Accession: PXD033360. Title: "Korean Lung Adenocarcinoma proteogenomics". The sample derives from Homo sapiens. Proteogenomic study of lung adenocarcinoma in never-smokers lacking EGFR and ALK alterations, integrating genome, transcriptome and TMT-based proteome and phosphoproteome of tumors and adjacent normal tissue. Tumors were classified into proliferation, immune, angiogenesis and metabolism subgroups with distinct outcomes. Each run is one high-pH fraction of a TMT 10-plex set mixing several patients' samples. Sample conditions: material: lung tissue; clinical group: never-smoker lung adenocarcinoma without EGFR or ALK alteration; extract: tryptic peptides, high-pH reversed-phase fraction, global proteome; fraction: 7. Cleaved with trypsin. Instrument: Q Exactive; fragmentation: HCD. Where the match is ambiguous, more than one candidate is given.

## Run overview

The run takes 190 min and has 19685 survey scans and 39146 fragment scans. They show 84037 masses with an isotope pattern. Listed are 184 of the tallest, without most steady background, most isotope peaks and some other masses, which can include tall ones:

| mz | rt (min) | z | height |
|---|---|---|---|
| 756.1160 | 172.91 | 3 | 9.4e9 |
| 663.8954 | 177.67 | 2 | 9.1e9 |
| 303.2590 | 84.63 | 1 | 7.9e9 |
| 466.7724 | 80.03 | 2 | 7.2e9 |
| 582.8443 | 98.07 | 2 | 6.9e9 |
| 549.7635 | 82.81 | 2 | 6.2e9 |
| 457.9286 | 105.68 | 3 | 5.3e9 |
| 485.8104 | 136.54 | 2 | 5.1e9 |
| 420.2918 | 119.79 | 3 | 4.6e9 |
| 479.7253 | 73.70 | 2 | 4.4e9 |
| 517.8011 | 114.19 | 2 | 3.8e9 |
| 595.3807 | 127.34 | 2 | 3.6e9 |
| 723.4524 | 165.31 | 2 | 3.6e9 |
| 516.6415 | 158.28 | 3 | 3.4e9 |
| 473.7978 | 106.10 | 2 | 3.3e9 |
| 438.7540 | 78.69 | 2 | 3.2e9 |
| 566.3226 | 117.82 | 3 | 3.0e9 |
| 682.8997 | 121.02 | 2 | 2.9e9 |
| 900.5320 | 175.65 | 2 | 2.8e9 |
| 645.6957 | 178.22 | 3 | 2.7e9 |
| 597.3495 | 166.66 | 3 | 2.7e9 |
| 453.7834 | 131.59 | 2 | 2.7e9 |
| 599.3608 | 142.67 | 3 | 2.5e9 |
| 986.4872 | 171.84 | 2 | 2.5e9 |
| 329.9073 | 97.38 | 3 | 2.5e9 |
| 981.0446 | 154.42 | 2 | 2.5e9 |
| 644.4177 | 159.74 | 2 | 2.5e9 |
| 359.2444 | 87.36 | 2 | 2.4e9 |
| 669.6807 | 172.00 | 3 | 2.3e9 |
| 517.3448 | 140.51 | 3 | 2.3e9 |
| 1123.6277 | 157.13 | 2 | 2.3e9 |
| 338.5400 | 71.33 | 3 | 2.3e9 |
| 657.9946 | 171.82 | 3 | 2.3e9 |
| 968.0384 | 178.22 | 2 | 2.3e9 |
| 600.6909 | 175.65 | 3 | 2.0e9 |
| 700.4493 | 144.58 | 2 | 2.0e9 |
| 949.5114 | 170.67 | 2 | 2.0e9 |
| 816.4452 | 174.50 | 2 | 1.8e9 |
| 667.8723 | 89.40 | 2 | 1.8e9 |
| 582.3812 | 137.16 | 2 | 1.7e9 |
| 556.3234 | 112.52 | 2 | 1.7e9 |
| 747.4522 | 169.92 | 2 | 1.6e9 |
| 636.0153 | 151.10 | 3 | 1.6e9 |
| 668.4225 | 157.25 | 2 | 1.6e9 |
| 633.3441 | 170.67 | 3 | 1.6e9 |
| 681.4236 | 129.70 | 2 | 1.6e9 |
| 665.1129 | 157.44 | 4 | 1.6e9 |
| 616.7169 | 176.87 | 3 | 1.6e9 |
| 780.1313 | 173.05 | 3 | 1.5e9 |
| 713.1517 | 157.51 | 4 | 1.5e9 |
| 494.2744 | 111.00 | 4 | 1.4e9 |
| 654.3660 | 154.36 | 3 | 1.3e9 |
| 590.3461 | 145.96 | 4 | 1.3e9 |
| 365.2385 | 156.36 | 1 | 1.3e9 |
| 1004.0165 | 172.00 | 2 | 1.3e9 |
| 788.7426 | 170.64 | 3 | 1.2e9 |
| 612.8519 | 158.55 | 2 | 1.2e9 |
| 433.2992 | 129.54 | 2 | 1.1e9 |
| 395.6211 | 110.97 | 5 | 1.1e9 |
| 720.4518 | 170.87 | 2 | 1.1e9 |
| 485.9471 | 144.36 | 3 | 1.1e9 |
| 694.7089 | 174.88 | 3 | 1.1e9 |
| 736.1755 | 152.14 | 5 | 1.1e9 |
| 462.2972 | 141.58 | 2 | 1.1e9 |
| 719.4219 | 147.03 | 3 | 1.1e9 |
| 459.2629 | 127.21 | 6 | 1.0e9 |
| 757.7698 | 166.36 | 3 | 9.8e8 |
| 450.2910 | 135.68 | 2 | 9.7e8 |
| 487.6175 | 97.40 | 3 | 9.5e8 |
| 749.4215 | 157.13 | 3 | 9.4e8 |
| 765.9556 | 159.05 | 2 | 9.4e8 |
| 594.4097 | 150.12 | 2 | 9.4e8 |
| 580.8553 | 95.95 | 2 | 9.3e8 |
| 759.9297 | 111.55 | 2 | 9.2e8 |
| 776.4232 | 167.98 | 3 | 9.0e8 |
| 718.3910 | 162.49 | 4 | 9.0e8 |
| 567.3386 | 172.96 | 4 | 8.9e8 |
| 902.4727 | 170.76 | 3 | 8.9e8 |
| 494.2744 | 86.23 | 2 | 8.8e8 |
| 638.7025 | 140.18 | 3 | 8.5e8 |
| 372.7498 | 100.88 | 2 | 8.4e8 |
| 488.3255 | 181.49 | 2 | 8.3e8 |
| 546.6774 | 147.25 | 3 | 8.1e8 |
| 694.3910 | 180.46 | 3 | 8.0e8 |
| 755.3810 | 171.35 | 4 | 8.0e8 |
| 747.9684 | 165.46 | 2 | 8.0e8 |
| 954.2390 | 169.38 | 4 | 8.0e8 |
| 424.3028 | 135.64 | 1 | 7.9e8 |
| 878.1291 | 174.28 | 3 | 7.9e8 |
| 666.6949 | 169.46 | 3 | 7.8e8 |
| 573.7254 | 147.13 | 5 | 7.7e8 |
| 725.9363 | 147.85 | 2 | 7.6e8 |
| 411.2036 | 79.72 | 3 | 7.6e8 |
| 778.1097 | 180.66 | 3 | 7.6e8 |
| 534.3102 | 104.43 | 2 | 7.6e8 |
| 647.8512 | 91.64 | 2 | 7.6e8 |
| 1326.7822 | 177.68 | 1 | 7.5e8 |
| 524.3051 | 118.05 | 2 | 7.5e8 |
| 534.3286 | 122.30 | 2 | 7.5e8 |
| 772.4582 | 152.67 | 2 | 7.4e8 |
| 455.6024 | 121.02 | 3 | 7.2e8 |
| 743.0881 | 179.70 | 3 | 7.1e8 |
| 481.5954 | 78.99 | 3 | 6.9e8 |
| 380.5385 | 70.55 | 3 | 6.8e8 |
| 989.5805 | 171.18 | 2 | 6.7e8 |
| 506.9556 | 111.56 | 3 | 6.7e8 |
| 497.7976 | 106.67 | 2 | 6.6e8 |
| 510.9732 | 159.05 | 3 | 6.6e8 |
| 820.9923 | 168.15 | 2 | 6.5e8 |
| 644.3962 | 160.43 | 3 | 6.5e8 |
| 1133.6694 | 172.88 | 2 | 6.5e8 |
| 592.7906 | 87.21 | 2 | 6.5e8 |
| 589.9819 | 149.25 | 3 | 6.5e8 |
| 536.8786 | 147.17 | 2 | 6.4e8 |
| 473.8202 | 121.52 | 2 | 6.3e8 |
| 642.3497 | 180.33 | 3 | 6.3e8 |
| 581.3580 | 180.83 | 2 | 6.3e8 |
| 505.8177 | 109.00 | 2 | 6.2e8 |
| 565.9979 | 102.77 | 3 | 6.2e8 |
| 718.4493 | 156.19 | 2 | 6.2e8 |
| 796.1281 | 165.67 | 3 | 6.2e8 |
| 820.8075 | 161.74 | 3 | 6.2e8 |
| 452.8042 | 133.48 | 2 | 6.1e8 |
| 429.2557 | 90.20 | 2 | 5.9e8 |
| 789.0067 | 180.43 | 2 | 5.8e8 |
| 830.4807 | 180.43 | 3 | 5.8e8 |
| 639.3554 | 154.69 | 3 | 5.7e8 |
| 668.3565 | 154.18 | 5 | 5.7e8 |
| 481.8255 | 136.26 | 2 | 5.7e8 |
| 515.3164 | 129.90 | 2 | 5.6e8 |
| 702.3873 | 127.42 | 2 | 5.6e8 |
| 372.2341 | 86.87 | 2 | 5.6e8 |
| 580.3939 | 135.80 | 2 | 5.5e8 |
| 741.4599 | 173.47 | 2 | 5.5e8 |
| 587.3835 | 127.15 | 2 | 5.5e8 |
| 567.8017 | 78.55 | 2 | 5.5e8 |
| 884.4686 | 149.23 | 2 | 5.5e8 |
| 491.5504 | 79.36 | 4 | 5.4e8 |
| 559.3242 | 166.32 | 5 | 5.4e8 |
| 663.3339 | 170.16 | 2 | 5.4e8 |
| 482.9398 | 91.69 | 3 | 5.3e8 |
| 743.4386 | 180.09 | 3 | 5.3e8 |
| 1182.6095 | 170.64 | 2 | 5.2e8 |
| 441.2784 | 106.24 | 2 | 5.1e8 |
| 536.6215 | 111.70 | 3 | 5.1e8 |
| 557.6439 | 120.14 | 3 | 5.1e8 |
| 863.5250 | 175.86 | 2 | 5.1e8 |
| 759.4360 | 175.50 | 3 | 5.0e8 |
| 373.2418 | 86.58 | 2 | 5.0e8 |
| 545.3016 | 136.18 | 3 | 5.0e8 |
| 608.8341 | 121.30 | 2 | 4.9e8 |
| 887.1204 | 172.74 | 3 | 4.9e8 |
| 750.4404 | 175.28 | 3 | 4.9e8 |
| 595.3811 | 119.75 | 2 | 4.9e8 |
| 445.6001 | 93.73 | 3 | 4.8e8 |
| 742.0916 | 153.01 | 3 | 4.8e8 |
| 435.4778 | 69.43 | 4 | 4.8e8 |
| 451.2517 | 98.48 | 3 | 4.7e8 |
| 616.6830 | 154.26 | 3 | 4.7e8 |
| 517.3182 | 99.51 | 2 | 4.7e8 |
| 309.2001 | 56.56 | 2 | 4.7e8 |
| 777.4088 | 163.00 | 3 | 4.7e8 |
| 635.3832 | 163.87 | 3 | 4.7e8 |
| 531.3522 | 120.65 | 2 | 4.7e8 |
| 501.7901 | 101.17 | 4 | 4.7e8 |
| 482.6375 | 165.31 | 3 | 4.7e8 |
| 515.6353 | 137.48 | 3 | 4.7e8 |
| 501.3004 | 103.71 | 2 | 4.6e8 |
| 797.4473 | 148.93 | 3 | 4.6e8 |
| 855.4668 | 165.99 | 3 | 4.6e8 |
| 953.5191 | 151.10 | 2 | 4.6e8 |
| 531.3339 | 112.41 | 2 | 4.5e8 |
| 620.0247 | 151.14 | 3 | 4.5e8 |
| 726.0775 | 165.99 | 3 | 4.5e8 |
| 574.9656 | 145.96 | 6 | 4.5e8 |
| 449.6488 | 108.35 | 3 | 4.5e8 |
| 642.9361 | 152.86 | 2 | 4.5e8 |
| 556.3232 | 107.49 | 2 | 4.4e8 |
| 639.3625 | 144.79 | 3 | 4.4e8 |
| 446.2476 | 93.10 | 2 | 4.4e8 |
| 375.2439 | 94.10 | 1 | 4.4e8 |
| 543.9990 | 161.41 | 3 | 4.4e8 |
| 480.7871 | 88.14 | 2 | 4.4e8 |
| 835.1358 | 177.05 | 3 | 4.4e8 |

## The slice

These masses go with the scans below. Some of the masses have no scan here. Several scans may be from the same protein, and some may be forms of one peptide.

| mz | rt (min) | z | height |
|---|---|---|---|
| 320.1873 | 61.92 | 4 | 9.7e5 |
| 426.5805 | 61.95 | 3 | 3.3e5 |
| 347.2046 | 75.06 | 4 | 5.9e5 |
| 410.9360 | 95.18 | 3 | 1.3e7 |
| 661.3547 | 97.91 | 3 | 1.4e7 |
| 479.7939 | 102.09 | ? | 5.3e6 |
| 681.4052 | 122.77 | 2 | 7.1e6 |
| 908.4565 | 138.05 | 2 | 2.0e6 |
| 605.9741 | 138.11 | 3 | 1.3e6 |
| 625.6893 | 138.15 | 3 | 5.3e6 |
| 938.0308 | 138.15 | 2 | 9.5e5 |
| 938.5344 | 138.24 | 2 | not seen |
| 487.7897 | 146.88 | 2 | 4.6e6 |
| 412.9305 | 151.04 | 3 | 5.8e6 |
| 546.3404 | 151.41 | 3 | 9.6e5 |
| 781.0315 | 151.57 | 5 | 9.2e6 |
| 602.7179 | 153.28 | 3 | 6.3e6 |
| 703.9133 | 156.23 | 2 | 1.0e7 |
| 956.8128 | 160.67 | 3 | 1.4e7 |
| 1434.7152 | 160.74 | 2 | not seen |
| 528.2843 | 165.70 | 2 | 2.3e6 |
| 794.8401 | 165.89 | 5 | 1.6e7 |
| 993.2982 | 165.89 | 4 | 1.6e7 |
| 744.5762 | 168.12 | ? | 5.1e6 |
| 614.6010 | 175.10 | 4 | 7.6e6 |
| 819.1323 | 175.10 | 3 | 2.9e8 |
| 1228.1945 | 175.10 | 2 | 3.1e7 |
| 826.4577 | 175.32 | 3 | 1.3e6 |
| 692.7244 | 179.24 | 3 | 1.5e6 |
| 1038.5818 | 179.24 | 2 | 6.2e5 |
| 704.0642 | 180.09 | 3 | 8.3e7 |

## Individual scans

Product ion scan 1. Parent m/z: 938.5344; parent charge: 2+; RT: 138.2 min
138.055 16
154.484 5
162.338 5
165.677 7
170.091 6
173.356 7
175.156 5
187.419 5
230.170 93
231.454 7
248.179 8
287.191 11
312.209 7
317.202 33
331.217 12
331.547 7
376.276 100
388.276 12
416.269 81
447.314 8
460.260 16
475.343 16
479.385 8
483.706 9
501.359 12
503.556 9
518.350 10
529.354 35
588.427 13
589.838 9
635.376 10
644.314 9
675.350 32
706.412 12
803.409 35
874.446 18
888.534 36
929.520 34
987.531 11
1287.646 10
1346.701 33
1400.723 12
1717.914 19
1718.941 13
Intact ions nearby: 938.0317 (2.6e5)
Top hit: [+229.1629]-TESGAQALGNELVK[+229.1629] picked at isotope +1 (99%)
Interpreted peaks: 230.170 -> tag ion, 331.217 -> b1, 376.276 -> y1, 460.260 -> b2, 475.343 -> y2, 588.427 -> y3, 675.350 -> b5, 803.409 -> b6, 874.446 -> b7, 888.534 -> y6, 929.520 -> parent-NH3^2, 987.531 -> b8, 1287.646 -> b11, 1400.723 -> b12

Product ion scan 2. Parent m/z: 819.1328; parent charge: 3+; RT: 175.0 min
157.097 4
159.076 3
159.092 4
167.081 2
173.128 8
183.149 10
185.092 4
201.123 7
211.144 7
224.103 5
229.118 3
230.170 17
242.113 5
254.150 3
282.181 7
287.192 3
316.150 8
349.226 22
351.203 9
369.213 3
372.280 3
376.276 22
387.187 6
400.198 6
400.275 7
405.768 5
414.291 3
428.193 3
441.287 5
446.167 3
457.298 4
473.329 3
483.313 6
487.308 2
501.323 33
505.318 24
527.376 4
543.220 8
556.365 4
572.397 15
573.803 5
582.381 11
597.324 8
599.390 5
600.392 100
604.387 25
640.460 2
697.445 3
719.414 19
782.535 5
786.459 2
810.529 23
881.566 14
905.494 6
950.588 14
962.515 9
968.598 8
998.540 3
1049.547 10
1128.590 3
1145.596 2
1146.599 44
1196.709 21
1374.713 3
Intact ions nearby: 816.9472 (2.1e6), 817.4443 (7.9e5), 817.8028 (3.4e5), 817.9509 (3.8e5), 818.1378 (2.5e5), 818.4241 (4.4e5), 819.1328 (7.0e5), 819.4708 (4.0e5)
Top hit: [+229.1629]-GLTVPIASIDIPSGWDVEK[+229.1629] (99%)
Interpreted peaks: 157.097 -> internal-PS-CO, 159.076 -> internal-AS, 159.092 -> W immonium, 167.081 -> internal-PS-H2O, 173.128 -> internal-TV-CO, 183.149 -> internal-PI-CO, 185.092 -> internal-PS, 201.123 -> internal-TV, 211.144 -> internal-PI, 224.103 -> internal-PSG-H2O, 229.118 -> internal-ID, 230.170 -> tag ion, 242.113 -> internal-PSG, 282.181 -> internal-PIA, 287.192 -> b1, 316.150 -> internal-SID, 351.203 -> y4-H2O^2, 369.213 -> internal-PIAS, 372.280 -> a2, 376.276 -> y1, 387.187 -> internal-ASID, 400.275 -> b2, 428.193 -> internal-PSGW, 446.167 -> internal-SGWD, 473.329 -> a3, 483.313 -> b3-H2O, 487.308 -> y2-H2O, 501.323 -> b3, 505.318 -> y2, 543.220 -> internal-PSGWD, 572.397 -> a4, 573.803 -> y8^2, 582.381 -> b4-H2O, 597.324 -> internal-PIASID, 600.392 -> b4, 604.387 -> y3, 697.445 -> b5, 719.414 -> y4, 782.535 -> a6, 810.529 -> b6, 881.566 -> b7, 905.494 -> y5, 950.588 -> b8-H2O, 962.515 -> y6, 968.598 -> b8, 1049.547 -> y7, 1128.590 -> y8-H2O, 1146.599 -> y8, 1196.709 -> b10, 1374.713 -> y10

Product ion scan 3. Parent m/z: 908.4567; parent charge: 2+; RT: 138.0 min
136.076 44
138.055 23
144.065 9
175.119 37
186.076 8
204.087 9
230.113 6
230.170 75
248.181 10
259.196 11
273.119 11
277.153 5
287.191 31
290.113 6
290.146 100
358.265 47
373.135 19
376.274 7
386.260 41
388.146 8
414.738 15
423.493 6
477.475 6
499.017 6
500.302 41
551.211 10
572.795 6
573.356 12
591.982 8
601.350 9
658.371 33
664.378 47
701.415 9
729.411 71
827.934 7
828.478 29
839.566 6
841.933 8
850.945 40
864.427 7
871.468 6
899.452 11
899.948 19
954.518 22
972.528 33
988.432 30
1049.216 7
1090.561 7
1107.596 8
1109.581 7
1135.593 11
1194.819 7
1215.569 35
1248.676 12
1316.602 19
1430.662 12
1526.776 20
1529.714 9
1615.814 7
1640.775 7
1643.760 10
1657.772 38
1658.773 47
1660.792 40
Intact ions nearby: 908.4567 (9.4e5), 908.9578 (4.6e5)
Top hit: [+229.1629]-GVNTGAVGSYIYDRD (99%)
Interpreted peaks: 136.076 -> Y immonium, 230.113 -> internal-TGA, 230.170 -> tag ion, 259.196 -> a1, 273.119 -> y2-NH3, 277.153 -> internal-YI, 287.191 -> b1, 290.146 -> y2, 358.265 -> a2, 386.260 -> b2, 388.146 -> y3-NH3, 500.302 -> b3, 551.211 -> y4-NH3, 573.356 -> a4, 601.350 -> b4, 658.371 -> b5, 701.415 -> a6, 729.411 -> b6, 828.478 -> b7, 841.933 -> b14^2, 899.452 -> parent-H2O^2, 899.948 -> parent-NH3^2, 954.518 -> b9-H2O, 972.528 -> b9, 988.432 -> y8, 1107.596 -> a10, 1135.593 -> b10, 1215.569 -> y11, 1248.676 -> b11, 1316.602 -> y12, 1430.662 -> y13, 1526.776 -> b13, 1529.714 -> y14

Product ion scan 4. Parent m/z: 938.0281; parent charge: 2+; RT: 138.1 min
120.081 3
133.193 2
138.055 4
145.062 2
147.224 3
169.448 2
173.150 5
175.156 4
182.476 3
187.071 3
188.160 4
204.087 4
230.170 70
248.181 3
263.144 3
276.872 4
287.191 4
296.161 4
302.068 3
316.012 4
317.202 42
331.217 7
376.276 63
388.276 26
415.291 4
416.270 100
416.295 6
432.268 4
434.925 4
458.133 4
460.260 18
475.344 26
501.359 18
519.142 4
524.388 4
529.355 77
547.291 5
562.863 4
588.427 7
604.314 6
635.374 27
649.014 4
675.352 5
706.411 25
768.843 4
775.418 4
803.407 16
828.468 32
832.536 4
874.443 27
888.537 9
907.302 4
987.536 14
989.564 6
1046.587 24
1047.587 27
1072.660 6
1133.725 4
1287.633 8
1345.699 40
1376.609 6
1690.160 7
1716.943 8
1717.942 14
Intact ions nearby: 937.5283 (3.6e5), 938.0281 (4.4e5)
Top hit: [+229.1629]-TESGAQALGNELVK[+229.1629] (90%)
Interpreted peaks: 230.170 -> tag ion, 331.217 -> b1, 376.276 -> y1, 432.268 -> a2, 460.260 -> b2, 475.344 -> y2, 547.291 -> b3, 588.427 -> y3, 604.314 -> b4, 675.352 -> b5, 775.418 -> a6, 803.407 -> b6, 874.443 -> b7, 888.537 -> y6, 987.536 -> b8, 1072.660 -> y8, 1287.633 -> b11

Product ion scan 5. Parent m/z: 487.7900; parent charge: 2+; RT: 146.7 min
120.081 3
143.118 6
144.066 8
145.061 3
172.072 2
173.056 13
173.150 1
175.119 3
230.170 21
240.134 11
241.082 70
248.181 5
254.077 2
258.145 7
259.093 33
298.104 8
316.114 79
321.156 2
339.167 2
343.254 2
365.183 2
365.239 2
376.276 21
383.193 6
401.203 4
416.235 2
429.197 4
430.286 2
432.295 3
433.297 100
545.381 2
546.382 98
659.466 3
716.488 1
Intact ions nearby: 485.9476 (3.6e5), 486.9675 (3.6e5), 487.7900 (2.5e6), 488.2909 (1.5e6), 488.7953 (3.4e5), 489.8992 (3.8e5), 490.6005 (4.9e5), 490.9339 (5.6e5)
Top hit: [+42.0106]-TDGILGK[+229.1629] (50%) or [+42.0106]-TDGIIGK[+229.1629] (50%)
The I/L forms fit the peaks equally well.
Interpreted peaks (first sequence): 144.066 -> b1, 145.061 -> internal-DG-CO, 173.056 -> internal-DG, 230.170 -> tag ion, 241.082 -> b2-H2O, 259.093 -> b2, 298.104 -> b3-H2O, 316.114 -> b3, 376.276 -> y1, 401.203 -> a4, 429.197 -> b4, 433.297 -> y2, 546.382 -> y3, 659.466 -> y4, 716.488 -> y5

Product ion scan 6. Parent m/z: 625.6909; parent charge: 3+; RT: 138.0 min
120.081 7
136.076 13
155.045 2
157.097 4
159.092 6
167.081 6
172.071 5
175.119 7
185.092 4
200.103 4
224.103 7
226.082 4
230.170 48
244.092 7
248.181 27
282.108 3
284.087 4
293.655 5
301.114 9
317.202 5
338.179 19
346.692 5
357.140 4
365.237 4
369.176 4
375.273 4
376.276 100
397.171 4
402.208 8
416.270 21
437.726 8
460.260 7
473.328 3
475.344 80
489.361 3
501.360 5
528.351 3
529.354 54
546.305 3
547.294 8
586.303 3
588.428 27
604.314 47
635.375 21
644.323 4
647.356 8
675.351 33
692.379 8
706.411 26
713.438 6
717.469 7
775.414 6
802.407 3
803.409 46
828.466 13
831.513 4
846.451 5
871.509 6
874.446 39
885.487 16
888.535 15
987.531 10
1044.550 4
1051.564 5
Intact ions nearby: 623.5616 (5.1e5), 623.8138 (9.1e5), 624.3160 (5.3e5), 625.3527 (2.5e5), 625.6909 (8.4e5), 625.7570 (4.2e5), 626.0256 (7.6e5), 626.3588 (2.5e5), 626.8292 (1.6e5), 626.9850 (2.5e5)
Same neutral mass as scan 4, in a different charge state and at about the same time. Recurring here: scan 4's b5, b6, b7, b8, y1, y2, y3 and y6.
Top hit: [+229.1629]-TESGAQALGNELVK[+229.1629] (99%)
Interpreted peaks: 172.071 -> internal-GN, 200.103 -> internal-AQ, 226.082 -> internal-NE-H2O, 230.170 -> tag ion, 244.092 -> internal-NE, 301.114 -> internal-GNE, 376.276 -> y1, 460.260 -> b2, 475.344 -> y2, 547.294 -> b3, 586.303 -> b4-H2O, 588.428 -> y3, 604.314 -> b4, 647.356 -> a5, 675.351 -> b5, 717.469 -> y4, 775.414 -> a6, 803.409 -> b6, 831.513 -> y5, 846.451 -> a7, 871.509 -> y6-NH3, 874.446 -> b7, 888.535 -> y6, 987.531 -> b8, 1044.550 -> b9

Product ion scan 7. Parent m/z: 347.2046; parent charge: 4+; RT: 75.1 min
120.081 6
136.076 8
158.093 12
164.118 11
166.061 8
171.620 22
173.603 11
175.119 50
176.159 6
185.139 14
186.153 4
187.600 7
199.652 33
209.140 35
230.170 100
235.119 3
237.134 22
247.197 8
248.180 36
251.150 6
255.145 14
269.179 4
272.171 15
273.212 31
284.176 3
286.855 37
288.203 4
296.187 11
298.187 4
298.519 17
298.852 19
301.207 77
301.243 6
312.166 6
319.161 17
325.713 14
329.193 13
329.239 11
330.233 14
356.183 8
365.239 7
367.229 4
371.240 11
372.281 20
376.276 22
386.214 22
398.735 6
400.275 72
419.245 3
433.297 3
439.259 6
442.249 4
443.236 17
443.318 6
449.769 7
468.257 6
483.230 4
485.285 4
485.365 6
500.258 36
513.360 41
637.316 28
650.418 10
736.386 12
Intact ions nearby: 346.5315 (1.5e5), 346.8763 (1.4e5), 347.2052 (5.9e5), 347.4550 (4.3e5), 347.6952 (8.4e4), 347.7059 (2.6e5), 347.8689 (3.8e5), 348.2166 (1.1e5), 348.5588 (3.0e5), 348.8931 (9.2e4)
Top hit: [+229.1629]-AVLHVHGGGGPR (99%)
Interpreted peaks: 158.093 -> y1-NH3, 175.119 -> y1, 209.140 -> internal-HV-CO, 230.170 -> tag ion, 237.134 -> internal-HV, 251.150 -> internal-LH, 255.145 -> y2-NH3, 272.171 -> y2, 273.212 -> a1, 296.187 -> b6^3, 301.207 -> b1, 312.166 -> y3-NH3, 319.161 -> y7^2, 325.713 -> b4^2, 329.193 -> y3, 372.281 -> a2, 386.214 -> y4, 400.275 -> b2, 443.236 -> y5, 483.230 -> y6-NH3, 485.365 -> a3, 500.258 -> y6, 513.360 -> b3, 637.316 -> y7, 650.418 -> b4, 736.386 -> y8

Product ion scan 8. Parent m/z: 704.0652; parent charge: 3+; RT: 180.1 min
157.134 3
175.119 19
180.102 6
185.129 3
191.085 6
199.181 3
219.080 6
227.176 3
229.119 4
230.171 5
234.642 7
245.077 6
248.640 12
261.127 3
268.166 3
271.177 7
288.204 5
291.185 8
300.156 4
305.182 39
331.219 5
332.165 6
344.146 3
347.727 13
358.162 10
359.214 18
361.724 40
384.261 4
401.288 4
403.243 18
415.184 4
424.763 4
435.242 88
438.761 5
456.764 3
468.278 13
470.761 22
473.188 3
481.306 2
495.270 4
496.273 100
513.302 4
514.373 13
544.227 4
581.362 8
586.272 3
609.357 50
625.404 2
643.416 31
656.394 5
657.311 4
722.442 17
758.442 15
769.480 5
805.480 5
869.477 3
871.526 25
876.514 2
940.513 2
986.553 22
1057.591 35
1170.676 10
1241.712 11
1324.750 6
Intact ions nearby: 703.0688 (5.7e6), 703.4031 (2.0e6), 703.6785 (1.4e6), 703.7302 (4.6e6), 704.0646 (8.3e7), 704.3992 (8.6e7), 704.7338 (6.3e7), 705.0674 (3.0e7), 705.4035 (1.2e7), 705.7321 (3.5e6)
Top hit: [+229.1629]-EHLLM[+15.9949]ALADLDELLIR (99%)
Interpreted peaks: 157.134 -> internal-AL-CO, 175.119 -> y1, 185.129 -> internal-AL, 191.085 -> internal-M[+15.9949]A-CO, 199.181 -> internal-LL-CO, 219.080 -> internal-M[+15.9949]A, 227.176 -> internal-LL, 229.119 -> internal-DL, 230.171 -> tag ion, 245.077 -> internal-DE, 248.640 -> b2^2, 261.127 -> internal-LM[+15.9949], 271.177 -> y2-NH3, 288.204 -> y2, 300.156 -> internal-LAD, 305.182 -> b3^2, 331.219 -> a1, 332.165 -> internal-LM[+15.9949]A, 344.146 -> internal-DLD, 358.162 -> internal-LDE, 359.214 -> b1, 361.724 -> b4^2, 384.261 -> y3-NH3, 401.288 -> y3, 415.184 -> internal-ADLD, 435.242 -> b5^2, 468.278 -> a2, 470.761 -> b6^2, 473.188 -> internal-DLDE, 496.273 -> b2, 514.373 -> y4, 581.362 -> a3, 609.357 -> b3, 625.404 -> y5-H2O, 643.416 -> y5, 722.442 -> b4, 758.442 -> y6, 805.480 -> b5-CH4SO, 869.477 -> b5, 871.526 -> y7, 876.514 -> b6-CH4SO, 940.513 -> b6, 986.553 -> y8, 1057.591 -> y9, 1170.676 -> y10, 1241.712 -> y11, 1324.750 -> y12-CH4SO

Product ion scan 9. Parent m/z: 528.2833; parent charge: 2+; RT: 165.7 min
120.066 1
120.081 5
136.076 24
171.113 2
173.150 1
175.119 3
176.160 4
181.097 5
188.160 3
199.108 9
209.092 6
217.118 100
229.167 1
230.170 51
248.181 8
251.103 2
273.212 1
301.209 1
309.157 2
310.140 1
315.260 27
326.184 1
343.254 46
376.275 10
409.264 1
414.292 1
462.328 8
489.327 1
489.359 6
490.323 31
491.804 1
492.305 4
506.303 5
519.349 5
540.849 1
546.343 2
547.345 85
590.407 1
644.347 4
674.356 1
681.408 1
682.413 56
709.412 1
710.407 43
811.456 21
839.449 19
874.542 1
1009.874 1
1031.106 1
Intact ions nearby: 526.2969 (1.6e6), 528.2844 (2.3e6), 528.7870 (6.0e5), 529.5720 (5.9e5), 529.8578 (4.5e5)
Top hit: [+229.1629]-LFGYEPT (98%)
Interpreted peaks: 120.066 -> y1, 120.081 -> F immonium, 136.076 -> Y immonium, 199.108 -> y2-H2O, 217.118 -> y2, 230.170 -> tag ion, 315.260 -> a1, 343.254 -> b1, 462.328 -> a2, 490.323 -> b2, 519.349 -> a3, 547.345 -> b3, 682.413 -> a4, 710.407 -> b4, 811.456 -> a5, 839.449 -> b5

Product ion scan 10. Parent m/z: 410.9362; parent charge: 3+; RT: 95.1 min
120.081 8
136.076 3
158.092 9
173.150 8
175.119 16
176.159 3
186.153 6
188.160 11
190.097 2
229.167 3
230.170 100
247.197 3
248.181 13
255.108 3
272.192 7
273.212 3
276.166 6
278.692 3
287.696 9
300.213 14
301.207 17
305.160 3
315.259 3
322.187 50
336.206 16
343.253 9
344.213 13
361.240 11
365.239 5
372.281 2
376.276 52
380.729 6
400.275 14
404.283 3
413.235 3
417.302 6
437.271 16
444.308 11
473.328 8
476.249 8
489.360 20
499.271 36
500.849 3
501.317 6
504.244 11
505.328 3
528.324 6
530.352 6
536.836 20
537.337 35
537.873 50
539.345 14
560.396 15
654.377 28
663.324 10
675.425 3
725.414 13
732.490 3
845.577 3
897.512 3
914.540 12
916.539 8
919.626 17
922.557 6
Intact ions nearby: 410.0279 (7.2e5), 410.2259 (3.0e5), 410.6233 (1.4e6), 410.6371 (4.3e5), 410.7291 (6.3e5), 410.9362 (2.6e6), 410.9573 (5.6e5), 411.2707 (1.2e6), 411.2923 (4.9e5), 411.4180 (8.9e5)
Top hit: [+229.1629]-AVRDALK[+229.1629] (99%)
Interpreted peaks: 230.170 -> tag ion, 272.192 -> y3-NH3^2, 273.212 -> a1, 278.692 -> b3^2, 301.207 -> b1, 336.206 -> b4^2, 372.281 -> a2, 376.276 -> y1, 400.275 -> b2, 489.360 -> y2, 539.345 -> b3-NH3, 560.396 -> y3, 654.377 -> b4-NH3, 675.425 -> y4, 725.414 -> b5-NH3

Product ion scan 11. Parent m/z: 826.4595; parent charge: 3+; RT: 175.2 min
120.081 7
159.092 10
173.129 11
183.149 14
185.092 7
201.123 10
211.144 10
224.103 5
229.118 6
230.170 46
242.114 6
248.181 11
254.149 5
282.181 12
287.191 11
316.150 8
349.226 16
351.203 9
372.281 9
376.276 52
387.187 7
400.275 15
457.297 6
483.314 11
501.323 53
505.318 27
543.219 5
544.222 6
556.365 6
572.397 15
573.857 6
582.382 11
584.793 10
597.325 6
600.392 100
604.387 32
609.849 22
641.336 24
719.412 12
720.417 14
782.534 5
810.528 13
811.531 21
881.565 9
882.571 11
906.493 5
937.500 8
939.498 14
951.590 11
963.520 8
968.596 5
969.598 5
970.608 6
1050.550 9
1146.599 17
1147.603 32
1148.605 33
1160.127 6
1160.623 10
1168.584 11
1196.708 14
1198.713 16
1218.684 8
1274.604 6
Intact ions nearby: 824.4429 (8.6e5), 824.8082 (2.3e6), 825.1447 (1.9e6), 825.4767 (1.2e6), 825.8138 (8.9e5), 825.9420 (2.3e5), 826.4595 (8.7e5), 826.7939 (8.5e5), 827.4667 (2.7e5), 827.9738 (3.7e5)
Top hit: no confident match

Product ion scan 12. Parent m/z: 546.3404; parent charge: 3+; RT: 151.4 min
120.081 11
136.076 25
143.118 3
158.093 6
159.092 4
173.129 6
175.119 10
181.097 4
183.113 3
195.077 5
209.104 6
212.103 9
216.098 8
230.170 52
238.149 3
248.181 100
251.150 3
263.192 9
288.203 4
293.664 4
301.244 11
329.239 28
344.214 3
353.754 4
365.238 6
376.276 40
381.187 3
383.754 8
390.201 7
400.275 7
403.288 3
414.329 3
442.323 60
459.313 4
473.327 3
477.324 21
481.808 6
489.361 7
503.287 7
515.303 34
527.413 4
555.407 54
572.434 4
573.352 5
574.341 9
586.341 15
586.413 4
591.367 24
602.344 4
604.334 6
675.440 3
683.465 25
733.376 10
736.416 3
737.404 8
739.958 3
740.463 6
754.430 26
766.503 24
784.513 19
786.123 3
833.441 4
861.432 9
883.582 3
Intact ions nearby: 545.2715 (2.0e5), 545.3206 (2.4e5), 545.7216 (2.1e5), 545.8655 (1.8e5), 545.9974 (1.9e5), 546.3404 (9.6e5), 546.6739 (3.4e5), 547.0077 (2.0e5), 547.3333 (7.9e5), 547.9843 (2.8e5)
Top hit: [+229.1629]-VLIQTVYNTK[+229.1629] (99%)
Interpreted peaks: 136.076 -> Y immonium, 216.098 -> internal-NT, 230.170 -> tag ion, 301.244 -> a1, 329.239 -> b1, 376.276 -> y1, 414.329 -> a2, 442.323 -> b2, 459.313 -> y2-H2O, 477.324 -> y2, 527.413 -> a3, 555.407 -> b3, 573.352 -> y3-H2O, 574.341 -> y3-NH3, 591.367 -> y3, 683.465 -> b4, 736.416 -> y4-H2O, 737.404 -> y4-NH3, 754.430 -> y4, 766.503 -> b5-H2O, 784.513 -> b5, 883.582 -> b6

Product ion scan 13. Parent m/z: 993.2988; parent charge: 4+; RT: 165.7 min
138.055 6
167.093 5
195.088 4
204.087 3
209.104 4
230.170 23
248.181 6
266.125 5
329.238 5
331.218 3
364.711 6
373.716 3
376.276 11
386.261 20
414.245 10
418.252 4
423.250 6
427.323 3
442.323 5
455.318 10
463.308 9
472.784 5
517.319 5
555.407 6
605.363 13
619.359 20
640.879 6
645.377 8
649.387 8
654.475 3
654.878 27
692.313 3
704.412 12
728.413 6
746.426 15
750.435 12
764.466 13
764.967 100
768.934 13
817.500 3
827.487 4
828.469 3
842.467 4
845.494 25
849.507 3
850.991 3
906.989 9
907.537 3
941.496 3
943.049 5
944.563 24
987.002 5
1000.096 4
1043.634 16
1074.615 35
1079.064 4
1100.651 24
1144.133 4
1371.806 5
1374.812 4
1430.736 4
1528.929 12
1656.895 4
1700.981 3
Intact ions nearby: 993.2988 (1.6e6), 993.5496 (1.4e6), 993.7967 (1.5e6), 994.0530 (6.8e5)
Top hit: [+229.1629]-TSVQTVVVGHAVEFEC[+57.0215]LALGDPK[+229.1629]PQVTWSK[+229.1629] (99%)
Interpreted peaks: 167.093 -> internal-GH-CO, 195.088 -> internal-GH, 209.104 -> internal-HA, 230.170 -> tag ion, 266.125 -> internal-GHA, 331.218 -> b1, 376.276 -> y1, 418.252 -> b2, 427.323 -> internal-PK[+229.1629]-CO, 455.318 -> internal-PK[+229.1629], 463.308 -> y2, 517.319 -> b3, 605.363 -> y12^3, 619.359 -> b10^2, 645.377 -> b4, 649.387 -> y3, 654.878 -> b11^2, 704.412 -> b12^2, 728.413 -> b5-H2O, 746.426 -> b5, 750.435 -> y4, 764.967 -> y9^2, 768.934 -> b13^2, 817.500 -> a6, 827.487 -> b6-H2O, 828.469 -> b6-NH3, 842.467 -> b14^2, 845.494 -> b6, 849.507 -> y5, 850.991 -> y11^2, 906.989 -> b15^2, 907.537 -> y12^2, 943.049 -> y13^2, 944.563 -> b7, 987.002 -> b16^2, 1043.634 -> b8, 1074.615 -> y7, 1079.064 -> b18^2, 1100.651 -> b9, 1144.133 -> y16^2, 1528.929 -> y9, 1700.981 -> y11

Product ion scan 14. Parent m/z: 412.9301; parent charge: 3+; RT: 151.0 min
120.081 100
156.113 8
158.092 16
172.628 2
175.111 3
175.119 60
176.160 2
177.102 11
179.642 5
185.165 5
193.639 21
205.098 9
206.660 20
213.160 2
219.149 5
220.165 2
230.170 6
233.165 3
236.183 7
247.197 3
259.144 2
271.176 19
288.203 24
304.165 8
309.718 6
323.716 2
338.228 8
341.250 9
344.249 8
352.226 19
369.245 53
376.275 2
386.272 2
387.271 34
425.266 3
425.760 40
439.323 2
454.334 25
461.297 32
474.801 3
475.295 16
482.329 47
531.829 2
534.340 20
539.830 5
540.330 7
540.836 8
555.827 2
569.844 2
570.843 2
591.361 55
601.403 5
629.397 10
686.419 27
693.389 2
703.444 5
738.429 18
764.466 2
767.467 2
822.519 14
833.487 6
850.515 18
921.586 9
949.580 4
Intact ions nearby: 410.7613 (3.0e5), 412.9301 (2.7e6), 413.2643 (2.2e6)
Top hit: [+229.1629]-RLFGFVLR (99%)
Interpreted peaks: 120.081 -> F immonium, 158.092 -> y1-NH3, 175.119 -> y1, 177.102 -> internal-FG-CO, 185.165 -> internal-VL-CO, 193.639 -> b1^2, 205.098 -> internal-FG, 213.160 -> internal-VL, 230.170 -> tag ion, 271.176 -> y2-NH3, 288.203 -> y2, 304.165 -> internal-GFV, 323.716 -> b3^2, 352.226 -> b4^2, 386.272 -> b1, 387.271 -> y3, 425.760 -> b5^2, 475.295 -> b6^2, 482.329 -> b2-NH3, 534.340 -> y4, 591.361 -> y5, 629.397 -> b3-NH3, 686.419 -> b4-NH3, 703.444 -> b4, 738.429 -> y6, 822.519 -> a5, 833.487 -> b5-NH3, 850.515 -> b5, 921.586 -> a6, 949.580 -> b6

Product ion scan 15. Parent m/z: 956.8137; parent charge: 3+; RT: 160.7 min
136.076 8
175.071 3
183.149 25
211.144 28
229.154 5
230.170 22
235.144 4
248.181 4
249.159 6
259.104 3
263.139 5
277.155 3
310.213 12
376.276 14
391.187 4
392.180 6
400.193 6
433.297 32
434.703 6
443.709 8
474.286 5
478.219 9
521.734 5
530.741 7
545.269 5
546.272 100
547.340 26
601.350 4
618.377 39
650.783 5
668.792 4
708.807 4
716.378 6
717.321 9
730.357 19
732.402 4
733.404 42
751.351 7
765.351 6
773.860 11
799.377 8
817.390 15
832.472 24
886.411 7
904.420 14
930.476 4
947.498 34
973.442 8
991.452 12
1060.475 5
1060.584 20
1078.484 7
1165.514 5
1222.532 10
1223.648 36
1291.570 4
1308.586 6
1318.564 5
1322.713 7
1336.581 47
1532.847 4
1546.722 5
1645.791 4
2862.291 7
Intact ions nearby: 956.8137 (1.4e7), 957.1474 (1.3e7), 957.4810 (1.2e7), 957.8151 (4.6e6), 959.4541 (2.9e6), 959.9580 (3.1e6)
Top hit: [+229.1629]-GSGDPSSSSSSGNPLVYLDVDANGK[+229.1629] (99%)
Interpreted peaks: 136.076 -> Y immonium, 175.071 -> internal-SS, 183.149 -> internal-PL-CO, 211.144 -> internal-PL, 230.170 -> tag ion, 235.144 -> internal-VY-CO, 249.159 -> internal-YL-CO, 259.104 -> internal-SGN, 263.139 -> internal-VY, 277.155 -> internal-YL, 310.213 -> internal-PLV, 376.276 -> y1, 392.180 -> internal-YLD, 433.297 -> y2, 546.272 -> b4, 547.340 -> y3, 601.350 -> y4-NH3, 618.377 -> y4, 716.378 -> y5-NH3, 730.357 -> b6, 733.404 -> y5, 799.377 -> b7-H2O, 817.390 -> b7, 832.472 -> y6, 886.411 -> b8-H2O, 904.420 -> b8, 930.476 -> y7-NH3, 947.498 -> y7, 973.442 -> b9-H2O, 991.452 -> b9, 1060.475 -> b10-H2O, 1060.584 -> y8, 1078.484 -> b10, 1165.514 -> b11, 1222.532 -> b12, 1223.648 -> y9, 1308.586 -> a13, 1318.564 -> b13-H2O, 1322.713 -> y10, 1336.581 -> b13, 1532.847 -> y12, 1546.722 -> b15, 1645.791 -> b16

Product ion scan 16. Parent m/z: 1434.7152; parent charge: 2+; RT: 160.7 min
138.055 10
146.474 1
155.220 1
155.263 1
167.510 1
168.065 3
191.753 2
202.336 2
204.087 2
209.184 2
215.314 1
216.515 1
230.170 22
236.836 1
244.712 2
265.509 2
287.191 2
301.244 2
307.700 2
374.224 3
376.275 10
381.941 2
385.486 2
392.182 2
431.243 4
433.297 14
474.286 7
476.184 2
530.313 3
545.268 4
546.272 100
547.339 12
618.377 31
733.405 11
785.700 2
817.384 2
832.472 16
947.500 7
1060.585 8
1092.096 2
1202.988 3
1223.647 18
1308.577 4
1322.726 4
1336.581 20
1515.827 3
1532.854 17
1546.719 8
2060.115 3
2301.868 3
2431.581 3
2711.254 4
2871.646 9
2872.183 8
Same neutral mass as scan 15, at another charge and at about the same time. The peaks in common include that scan's y4, y5, y6, y7, y8, y9, y10 and y12.
Top hit: [+229.1629]-GSGDPSSSSSSGNPLVYLDVDANGK[+229.1629] (99%)
Interpreted peaks: 230.170 -> tag ion, 287.191 -> b1, 374.224 -> b2, 376.275 -> y1, 392.182 -> internal-YLD, 431.243 -> b3, 433.297 -> y2, 530.313 -> y3-NH3, 546.272 -> b4, 547.339 -> y3, 618.377 -> y4, 733.405 -> y5, 817.384 -> b7, 832.472 -> y6, 947.500 -> y7, 1060.585 -> y8, 1223.647 -> y9, 1322.726 -> y10, 1336.581 -> b13, 1515.827 -> y12-NH3, 1532.854 -> y12, 1546.719 -> b15

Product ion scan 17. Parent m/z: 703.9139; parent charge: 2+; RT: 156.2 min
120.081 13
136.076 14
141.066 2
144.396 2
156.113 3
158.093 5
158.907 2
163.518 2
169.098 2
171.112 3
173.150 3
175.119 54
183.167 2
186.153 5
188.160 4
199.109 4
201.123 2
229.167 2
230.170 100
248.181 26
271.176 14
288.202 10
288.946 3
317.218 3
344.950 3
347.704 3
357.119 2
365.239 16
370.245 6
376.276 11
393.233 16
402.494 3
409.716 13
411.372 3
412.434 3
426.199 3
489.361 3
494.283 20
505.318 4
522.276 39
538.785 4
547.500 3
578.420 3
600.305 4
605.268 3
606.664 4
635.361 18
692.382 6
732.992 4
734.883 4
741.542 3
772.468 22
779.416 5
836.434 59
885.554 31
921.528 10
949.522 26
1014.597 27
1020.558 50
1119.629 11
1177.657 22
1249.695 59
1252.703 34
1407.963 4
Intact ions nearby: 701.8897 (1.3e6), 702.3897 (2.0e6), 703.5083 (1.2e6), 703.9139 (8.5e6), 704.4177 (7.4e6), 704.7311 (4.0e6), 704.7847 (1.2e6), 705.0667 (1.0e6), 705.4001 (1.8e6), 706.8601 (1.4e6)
Top hit: [+229.1629]-YELGSGLAVLR (99%)
Interpreted peaks: 136.076 -> Y immonium, 158.093 -> y1-NH3, 171.112 -> internal-LG, 175.119 -> y1, 230.170 -> tag ion, 271.176 -> y2-NH3, 288.202 -> y2, 365.239 -> a1, 370.245 -> y3-NH3, 393.233 -> b1, 494.283 -> a2, 522.276 -> b2, 635.361 -> b3, 692.382 -> b4, 772.468 -> y8, 779.416 -> b5, 836.434 -> b6, 885.554 -> y9, 921.528 -> a7, 949.522 -> b7, 1014.597 -> y10, 1020.558 -> b8, 1119.629 -> b9

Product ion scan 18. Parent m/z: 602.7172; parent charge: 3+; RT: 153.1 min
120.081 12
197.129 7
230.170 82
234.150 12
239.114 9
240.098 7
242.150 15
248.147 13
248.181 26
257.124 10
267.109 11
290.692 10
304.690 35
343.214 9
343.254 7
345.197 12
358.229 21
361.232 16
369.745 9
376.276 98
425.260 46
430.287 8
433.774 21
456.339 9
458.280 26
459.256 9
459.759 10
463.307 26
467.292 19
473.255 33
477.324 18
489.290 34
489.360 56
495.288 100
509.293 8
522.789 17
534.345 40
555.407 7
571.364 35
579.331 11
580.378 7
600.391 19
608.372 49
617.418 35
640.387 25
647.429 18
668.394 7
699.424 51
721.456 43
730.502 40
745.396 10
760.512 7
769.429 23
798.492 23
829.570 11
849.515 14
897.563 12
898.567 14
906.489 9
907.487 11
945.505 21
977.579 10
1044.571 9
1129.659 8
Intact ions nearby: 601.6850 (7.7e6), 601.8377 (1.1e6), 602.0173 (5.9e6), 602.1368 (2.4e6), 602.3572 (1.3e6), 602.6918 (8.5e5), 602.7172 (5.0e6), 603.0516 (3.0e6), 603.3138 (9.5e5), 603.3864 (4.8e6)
Top hit: [+229.1629]-QHILQQVLQLK[+229.1629] (99%)
Interpreted peaks: 230.170 -> tag ion, 242.150 -> internal-LQ, 248.147 -> b2^2, 257.124 -> internal-QQ, 304.690 -> b3^2, 358.229 -> b1, 361.232 -> b4^2, 376.276 -> y1, 425.260 -> b5^2, 467.292 -> a2, 489.290 -> b6^2, 489.360 -> y2, 495.288 -> b2, 580.378 -> a3, 600.391 -> y3-NH3, 608.372 -> b3, 617.418 -> y3, 721.456 -> b4, 730.502 -> y4, 829.570 -> y5, 849.515 -> b5, 977.579 -> b6
Further peaks fit a co-eluting peptide: [+229.1629]-DLIQVVHEYTK[+229.1629], charge 3, m/z 601.69; its peaks: 458.280 -> b2, 477.324 -> y2, 571.364 -> b3, 640.387 -> y3, 699.424 -> b4, 769.429 -> y4, 798.492 -> b5, 897.563 -> b6, 906.489 -> y5

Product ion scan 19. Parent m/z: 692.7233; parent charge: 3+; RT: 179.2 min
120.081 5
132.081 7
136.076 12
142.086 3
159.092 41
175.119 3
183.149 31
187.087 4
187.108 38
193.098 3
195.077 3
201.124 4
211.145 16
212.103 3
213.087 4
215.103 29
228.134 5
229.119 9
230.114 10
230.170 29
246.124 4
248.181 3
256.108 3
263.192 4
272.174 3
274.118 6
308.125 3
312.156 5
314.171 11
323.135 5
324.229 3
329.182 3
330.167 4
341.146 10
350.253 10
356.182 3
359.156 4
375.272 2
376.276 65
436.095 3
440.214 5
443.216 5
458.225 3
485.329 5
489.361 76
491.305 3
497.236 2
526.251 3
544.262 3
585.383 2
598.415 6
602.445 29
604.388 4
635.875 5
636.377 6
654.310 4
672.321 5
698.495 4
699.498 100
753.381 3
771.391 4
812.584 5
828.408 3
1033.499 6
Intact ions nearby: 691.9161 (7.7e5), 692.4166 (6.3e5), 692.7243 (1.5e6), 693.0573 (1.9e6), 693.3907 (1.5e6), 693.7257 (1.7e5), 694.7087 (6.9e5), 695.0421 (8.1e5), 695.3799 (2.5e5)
Top hit: DVVETQVGYSWLPLLK[+229.1629] (99%)
Interpreted peaks: 136.076 -> Y immonium, 159.092 -> W immonium, 183.149 -> internal-LP-CO, 187.108 -> a2, 201.124 -> internal-VE-CO, 211.145 -> internal-LP, 212.103 -> internal-TQ-H2O, 215.103 -> b2, 228.134 -> internal-QV, 229.119 -> internal-VE, 230.114 -> internal-TQ, 230.170 -> tag ion, 246.124 -> internal-SW-CO, 256.108 -> internal-SW-H2O, 274.118 -> internal-SW, 308.125 -> internal-GYS, 312.156 -> internal-VET-H2O, 314.171 -> b3, 324.229 -> internal-LPL, 329.182 -> internal-TQV, 330.167 -> internal-VET, 341.146 -> internal-ETQ-H2O, 350.253 -> y4^2, 359.156 -> internal-ETQ, 376.276 -> y1, 443.216 -> b4, 458.225 -> internal-VETQ, 489.361 -> y2, 526.251 -> b5-H2O, 544.262 -> b5, 602.445 -> y3, 654.310 -> b6-H2O, 672.321 -> b6, 699.498 -> y4, 753.381 -> b7-H2O, 771.391 -> b7, 812.584 -> y5, 828.408 -> b8

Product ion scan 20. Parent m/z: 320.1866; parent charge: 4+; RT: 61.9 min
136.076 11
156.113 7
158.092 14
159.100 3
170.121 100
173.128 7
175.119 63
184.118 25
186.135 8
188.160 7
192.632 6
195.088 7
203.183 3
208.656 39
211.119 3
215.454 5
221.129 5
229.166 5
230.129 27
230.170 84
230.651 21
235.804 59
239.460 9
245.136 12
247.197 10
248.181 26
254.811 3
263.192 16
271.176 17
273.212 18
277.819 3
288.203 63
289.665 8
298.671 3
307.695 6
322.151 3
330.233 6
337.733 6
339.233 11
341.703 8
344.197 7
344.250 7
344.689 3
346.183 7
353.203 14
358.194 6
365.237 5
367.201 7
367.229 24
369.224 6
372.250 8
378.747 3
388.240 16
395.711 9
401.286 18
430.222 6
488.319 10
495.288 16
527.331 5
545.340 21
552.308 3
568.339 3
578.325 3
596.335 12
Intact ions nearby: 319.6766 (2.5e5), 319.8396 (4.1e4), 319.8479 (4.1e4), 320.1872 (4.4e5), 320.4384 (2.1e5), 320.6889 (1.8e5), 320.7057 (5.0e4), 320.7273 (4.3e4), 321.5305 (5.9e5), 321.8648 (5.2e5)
Top hit: [+229.1629]-HQTHGSLLR (99%)
Interpreted peaks: 158.092 -> y1-NH3, 175.119 -> y1, 184.118 -> b1^2, 192.632 -> y3-NH3^2, 230.170 -> tag ion, 245.136 -> b4^3, 271.176 -> y2-NH3, 288.203 -> y2, 289.665 -> b3-H2O^2, 298.671 -> b3^2, 339.233 -> a1, 341.703 -> y6^2, 358.194 -> b4-H2O^2, 367.201 -> b4^2, 367.229 -> b1, 395.711 -> b5^2, 401.286 -> y3, 430.222 -> b6-H2O^2, 488.319 -> y4, 495.288 -> b2, 527.331 -> y5-H2O, 545.340 -> y5, 552.308 -> b8^2, 568.339 -> a3, 578.325 -> b3-H2O, 596.335 -> b3

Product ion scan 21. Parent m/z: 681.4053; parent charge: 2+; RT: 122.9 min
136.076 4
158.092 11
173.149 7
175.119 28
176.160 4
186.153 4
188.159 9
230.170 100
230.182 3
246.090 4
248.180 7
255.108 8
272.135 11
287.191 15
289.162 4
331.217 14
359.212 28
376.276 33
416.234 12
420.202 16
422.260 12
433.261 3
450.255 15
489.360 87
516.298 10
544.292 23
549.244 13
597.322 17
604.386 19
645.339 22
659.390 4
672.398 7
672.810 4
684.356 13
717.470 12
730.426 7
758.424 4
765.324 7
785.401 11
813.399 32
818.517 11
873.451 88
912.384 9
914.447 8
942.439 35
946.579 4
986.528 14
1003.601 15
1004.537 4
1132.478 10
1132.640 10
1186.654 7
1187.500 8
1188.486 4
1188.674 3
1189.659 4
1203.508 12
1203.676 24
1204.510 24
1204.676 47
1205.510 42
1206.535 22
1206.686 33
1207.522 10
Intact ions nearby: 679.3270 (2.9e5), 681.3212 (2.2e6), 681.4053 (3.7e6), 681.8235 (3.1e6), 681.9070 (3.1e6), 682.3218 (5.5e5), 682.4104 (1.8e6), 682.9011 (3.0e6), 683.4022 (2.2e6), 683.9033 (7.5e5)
Top hit: [+229.1629]-EGQTLDLK[+229.1629] (99%)
Interpreted peaks: 230.170 -> tag ion, 331.217 -> a1, 359.212 -> b1, 376.276 -> y1, 416.234 -> b2, 489.360 -> y2, 516.298 -> a3, 544.292 -> b3, 604.386 -> y3, 645.339 -> b4, 672.398 -> parent-H2O^2, 717.470 -> y4, 730.426 -> a5, 758.424 -> b5, 818.517 -> y5, 873.451 -> b6, 946.579 -> y6, 986.528 -> b7, 1003.601 -> y7

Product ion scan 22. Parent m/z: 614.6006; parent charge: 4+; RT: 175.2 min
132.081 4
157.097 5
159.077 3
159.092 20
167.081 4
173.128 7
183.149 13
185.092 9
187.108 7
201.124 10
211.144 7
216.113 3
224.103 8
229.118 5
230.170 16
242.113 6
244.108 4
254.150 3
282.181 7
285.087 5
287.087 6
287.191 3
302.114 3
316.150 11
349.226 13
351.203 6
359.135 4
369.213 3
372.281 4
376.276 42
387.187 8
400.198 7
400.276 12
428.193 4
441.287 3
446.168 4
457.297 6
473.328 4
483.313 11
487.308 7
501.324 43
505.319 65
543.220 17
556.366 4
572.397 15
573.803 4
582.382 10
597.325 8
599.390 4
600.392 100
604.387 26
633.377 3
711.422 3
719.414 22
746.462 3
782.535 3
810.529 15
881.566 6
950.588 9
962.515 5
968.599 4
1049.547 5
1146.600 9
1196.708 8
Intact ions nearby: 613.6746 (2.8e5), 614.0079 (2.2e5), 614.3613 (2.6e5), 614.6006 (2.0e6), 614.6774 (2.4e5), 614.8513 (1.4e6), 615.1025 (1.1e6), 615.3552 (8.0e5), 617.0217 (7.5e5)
Same neutral mass as scan 2, in a different charge state and at about the same time. Shared peaks include scan 2's y1, y2, y3, y4, y6, y7, y8 and y8^2.
Top hit: [+229.1629]-GLTVPIASIDIPSGWDVEK[+229.1629] (99%)
Interpreted peaks: 157.097 -> internal-PS-CO, 159.077 -> internal-AS, 159.092 -> W immonium, 167.081 -> internal-PS-H2O, 173.128 -> internal-TV-CO, 183.149 -> internal-PI-CO, 185.092 -> internal-PS, 201.124 -> internal-TV, 211.144 -> internal-PI, 216.113 -> internal-GW-CO, 224.103 -> internal-PSG-H2O, 229.118 -> internal-ID, 230.170 -> tag ion, 242.113 -> internal-PSG, 244.108 -> internal-GW, 282.181 -> internal-PIA, 287.191 -> b1, 302.114 -> internal-WD, 316.150 -> internal-SID, 351.203 -> y4-H2O^2, 359.135 -> internal-GWD, 369.213 -> internal-PIAS, 372.281 -> a2, 376.276 -> y1, 387.187 -> internal-ASID, 400.276 -> b2, 428.193 -> internal-PSGW, 446.168 -> internal-SGWD, 473.328 -> a3, 483.313 -> b3-H2O, 487.308 -> y2-H2O, 501.324 -> b3, 505.319 -> y2, 543.220 -> internal-PSGWD, 572.397 -> a4, 573.803 -> y8^2, 582.382 -> b4-H2O, 597.325 -> internal-PIASID, 600.392 -> b4, 604.387 -> y3, 719.414 -> y4, 782.535 -> a6, 810.529 -> b6, 881.566 -> b7, 950.588 -> b8-H2O, 962.515 -> y6, 968.599 -> b8, 1049.547 -> y7, 1146.600 -> y8, 1196.708 -> b10

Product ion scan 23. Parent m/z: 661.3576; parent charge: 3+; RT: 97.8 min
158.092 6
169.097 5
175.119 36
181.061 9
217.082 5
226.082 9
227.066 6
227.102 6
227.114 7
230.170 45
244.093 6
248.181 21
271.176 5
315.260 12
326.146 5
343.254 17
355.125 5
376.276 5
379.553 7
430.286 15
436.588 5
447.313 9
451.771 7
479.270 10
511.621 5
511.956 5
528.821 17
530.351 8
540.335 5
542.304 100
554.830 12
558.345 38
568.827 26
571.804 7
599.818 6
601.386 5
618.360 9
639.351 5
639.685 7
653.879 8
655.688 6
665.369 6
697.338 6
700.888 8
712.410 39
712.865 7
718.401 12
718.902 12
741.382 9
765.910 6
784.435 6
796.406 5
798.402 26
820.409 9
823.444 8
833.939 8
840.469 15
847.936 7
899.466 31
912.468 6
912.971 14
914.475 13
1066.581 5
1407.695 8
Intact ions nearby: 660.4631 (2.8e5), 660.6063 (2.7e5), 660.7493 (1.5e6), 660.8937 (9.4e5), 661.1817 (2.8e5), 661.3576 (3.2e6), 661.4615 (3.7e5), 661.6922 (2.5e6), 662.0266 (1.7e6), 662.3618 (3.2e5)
Top hit: [+229.1629]-ISQPEDSRQPNNVIR (99%)
Interpreted peaks: 158.092 -> y1-NH3, 175.119 -> y1, 227.102 -> internal-PE, 230.170 -> tag ion, 271.176 -> y2-NH3, 315.260 -> a1, 326.146 -> internal-PNN, 343.254 -> b1, 430.286 -> b2, 530.351 -> a3, 540.335 -> b3-H2O, 542.304 -> y9^2, 558.345 -> b3, 571.804 -> b8^2, 599.818 -> y10^2, 655.688 -> parent-NH3^3, 712.410 -> y6, 712.865 -> y12^2, 741.382 -> b11^2, 784.435 -> b5, 798.402 -> b12^2, 820.409 -> y14^2, 823.444 -> y7-NH3, 840.469 -> y7, 847.936 -> b13^2, 899.466 -> b6, 1066.581 -> y9-NH3, 1407.695 -> y12-NH3

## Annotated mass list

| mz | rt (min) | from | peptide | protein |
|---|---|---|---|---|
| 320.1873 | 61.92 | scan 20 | [+229.1629]-HQTHGSLLR | HSPG2 |
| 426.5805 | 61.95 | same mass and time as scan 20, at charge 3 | [+229.1629]-HQTHGSLLR | HSPG2 |
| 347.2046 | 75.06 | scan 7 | [+229.1629]-AVLHVHGGGGPR | HSPG2 |
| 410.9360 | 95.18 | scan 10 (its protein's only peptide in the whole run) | [+229.1629]-AVRDALK[+229.1629] | ATP5F1E (rests on one peptide) |
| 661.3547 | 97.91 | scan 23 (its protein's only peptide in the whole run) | [+229.1629]-ISQPEDSRQPNNVIR | SZRD1 (rests on one peptide) |
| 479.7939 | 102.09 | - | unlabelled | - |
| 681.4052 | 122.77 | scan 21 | [+229.1629]-EGQTLDLK[+229.1629] | HSPG2 |
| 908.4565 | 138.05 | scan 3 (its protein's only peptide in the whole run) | [+229.1629]-GVNTGAVGSYIYDRD | CRIP2 (rests on one peptide) |
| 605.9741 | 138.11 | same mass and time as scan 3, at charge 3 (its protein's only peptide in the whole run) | [+229.1629]-GVNTGAVGSYIYDRD | CRIP2 (rests on one peptide) |
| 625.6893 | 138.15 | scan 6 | [+229.1629]-TESGAQALGNELVK[+229.1629] | DOCK9 |
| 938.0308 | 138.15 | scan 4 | [+229.1629]-TESGAQALGNELVK[+229.1629] | DOCK9 |
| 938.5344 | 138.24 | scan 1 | [+229.1629]-TESGAQALGNELVK[+229.1629] picked at isotope +1 | DOCK9 |
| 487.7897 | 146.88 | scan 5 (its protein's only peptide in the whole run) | [+42.0106]-TDGILGK[+229.1629] (I or L uncertain) | SLC4A11 (or a close relative) (rests on one peptide) |
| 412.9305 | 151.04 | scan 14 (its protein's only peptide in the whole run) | [+229.1629]-RLFGFVLR | APPL1 (rests on one peptide) |
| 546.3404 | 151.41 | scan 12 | [+229.1629]-VLIQTVYNTK[+229.1629] | HSPG2 |
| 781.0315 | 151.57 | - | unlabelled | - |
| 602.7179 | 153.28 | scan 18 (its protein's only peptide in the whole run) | [+229.1629]-QHILQQVLQLK[+229.1629] | SAMD12 (rests on one peptide) |
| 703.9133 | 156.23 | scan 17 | [+229.1629]-YELGSGLAVLR | HSPG2 |
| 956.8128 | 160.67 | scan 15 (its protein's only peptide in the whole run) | [+229.1629]-GSGDPSSSSSSGNPLVYLDVDANGK[+229.1629] | PPIF (rests on one peptide) |
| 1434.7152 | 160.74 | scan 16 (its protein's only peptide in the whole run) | [+229.1629]-GSGDPSSSSSSGNPLVYLDVDANGK[+229.1629] | PPIF (rests on one peptide) |
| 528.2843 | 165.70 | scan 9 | [+229.1629]-LFGYEPT | NAXE |
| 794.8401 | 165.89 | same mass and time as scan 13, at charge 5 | [+229.1629]-TSVQTVVVGHAVEFEC[+57.0215]LALGDPK[+229.1629]PQVTWSK[+229.1629] | HSPG2 |
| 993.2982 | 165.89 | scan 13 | [+229.1629]-TSVQTVVVGHAVEFEC[+57.0215]LALGDPK[+229.1629]PQVTWSK[+229.1629] | HSPG2 |
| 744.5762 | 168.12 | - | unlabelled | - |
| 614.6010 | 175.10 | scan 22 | [+229.1629]-GLTVPIASIDIPSGWDVEK[+229.1629] | NAXE |
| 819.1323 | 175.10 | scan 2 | [+229.1629]-GLTVPIASIDIPSGWDVEK[+229.1629] | NAXE |
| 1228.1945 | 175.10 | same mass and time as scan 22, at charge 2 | [+229.1629]-GLTVPIASIDIPSGWDVEK[+229.1629] | NAXE |
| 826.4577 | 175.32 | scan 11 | unlabelled | - |
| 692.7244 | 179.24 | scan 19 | DVVETQVGYSWLPLLK[+229.1629] | DOCK9 |
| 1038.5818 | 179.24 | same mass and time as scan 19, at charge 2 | DVVETQVGYSWLPLLK[+229.1629] | DOCK9 |
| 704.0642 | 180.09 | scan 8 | [+229.1629]-EHLLM[+15.9949]ALADLDELLIR | HSPG2 |

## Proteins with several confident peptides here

- Scans 1, 4, 6 and 19: 2 peptides of Dedicator of cytokinesis protein 9 (DOCK9, Q9BZ29). These scans cover residues 749-764 and 838-851 of its 2069 residues.
- Scans 2, 9 and 22: 2 peptides of NAD(P)H-hydrate epimerase (NAXE, Q8NCW5). These scans cover residues 133-139 and 209-227 of its 288 residues.
- Scans 7, 8, 12, 13, 17, 20 and 21: 7 peptides of Basement membrane-specific heparan sulfate proteoglycan core protein (HSPG2, P98160). These scans cover residues 692-701, 1479-1494, 1946-1957, 2196-2204, 2840-2847, 3495-3524 and 3993-4003 of its 4391 residues.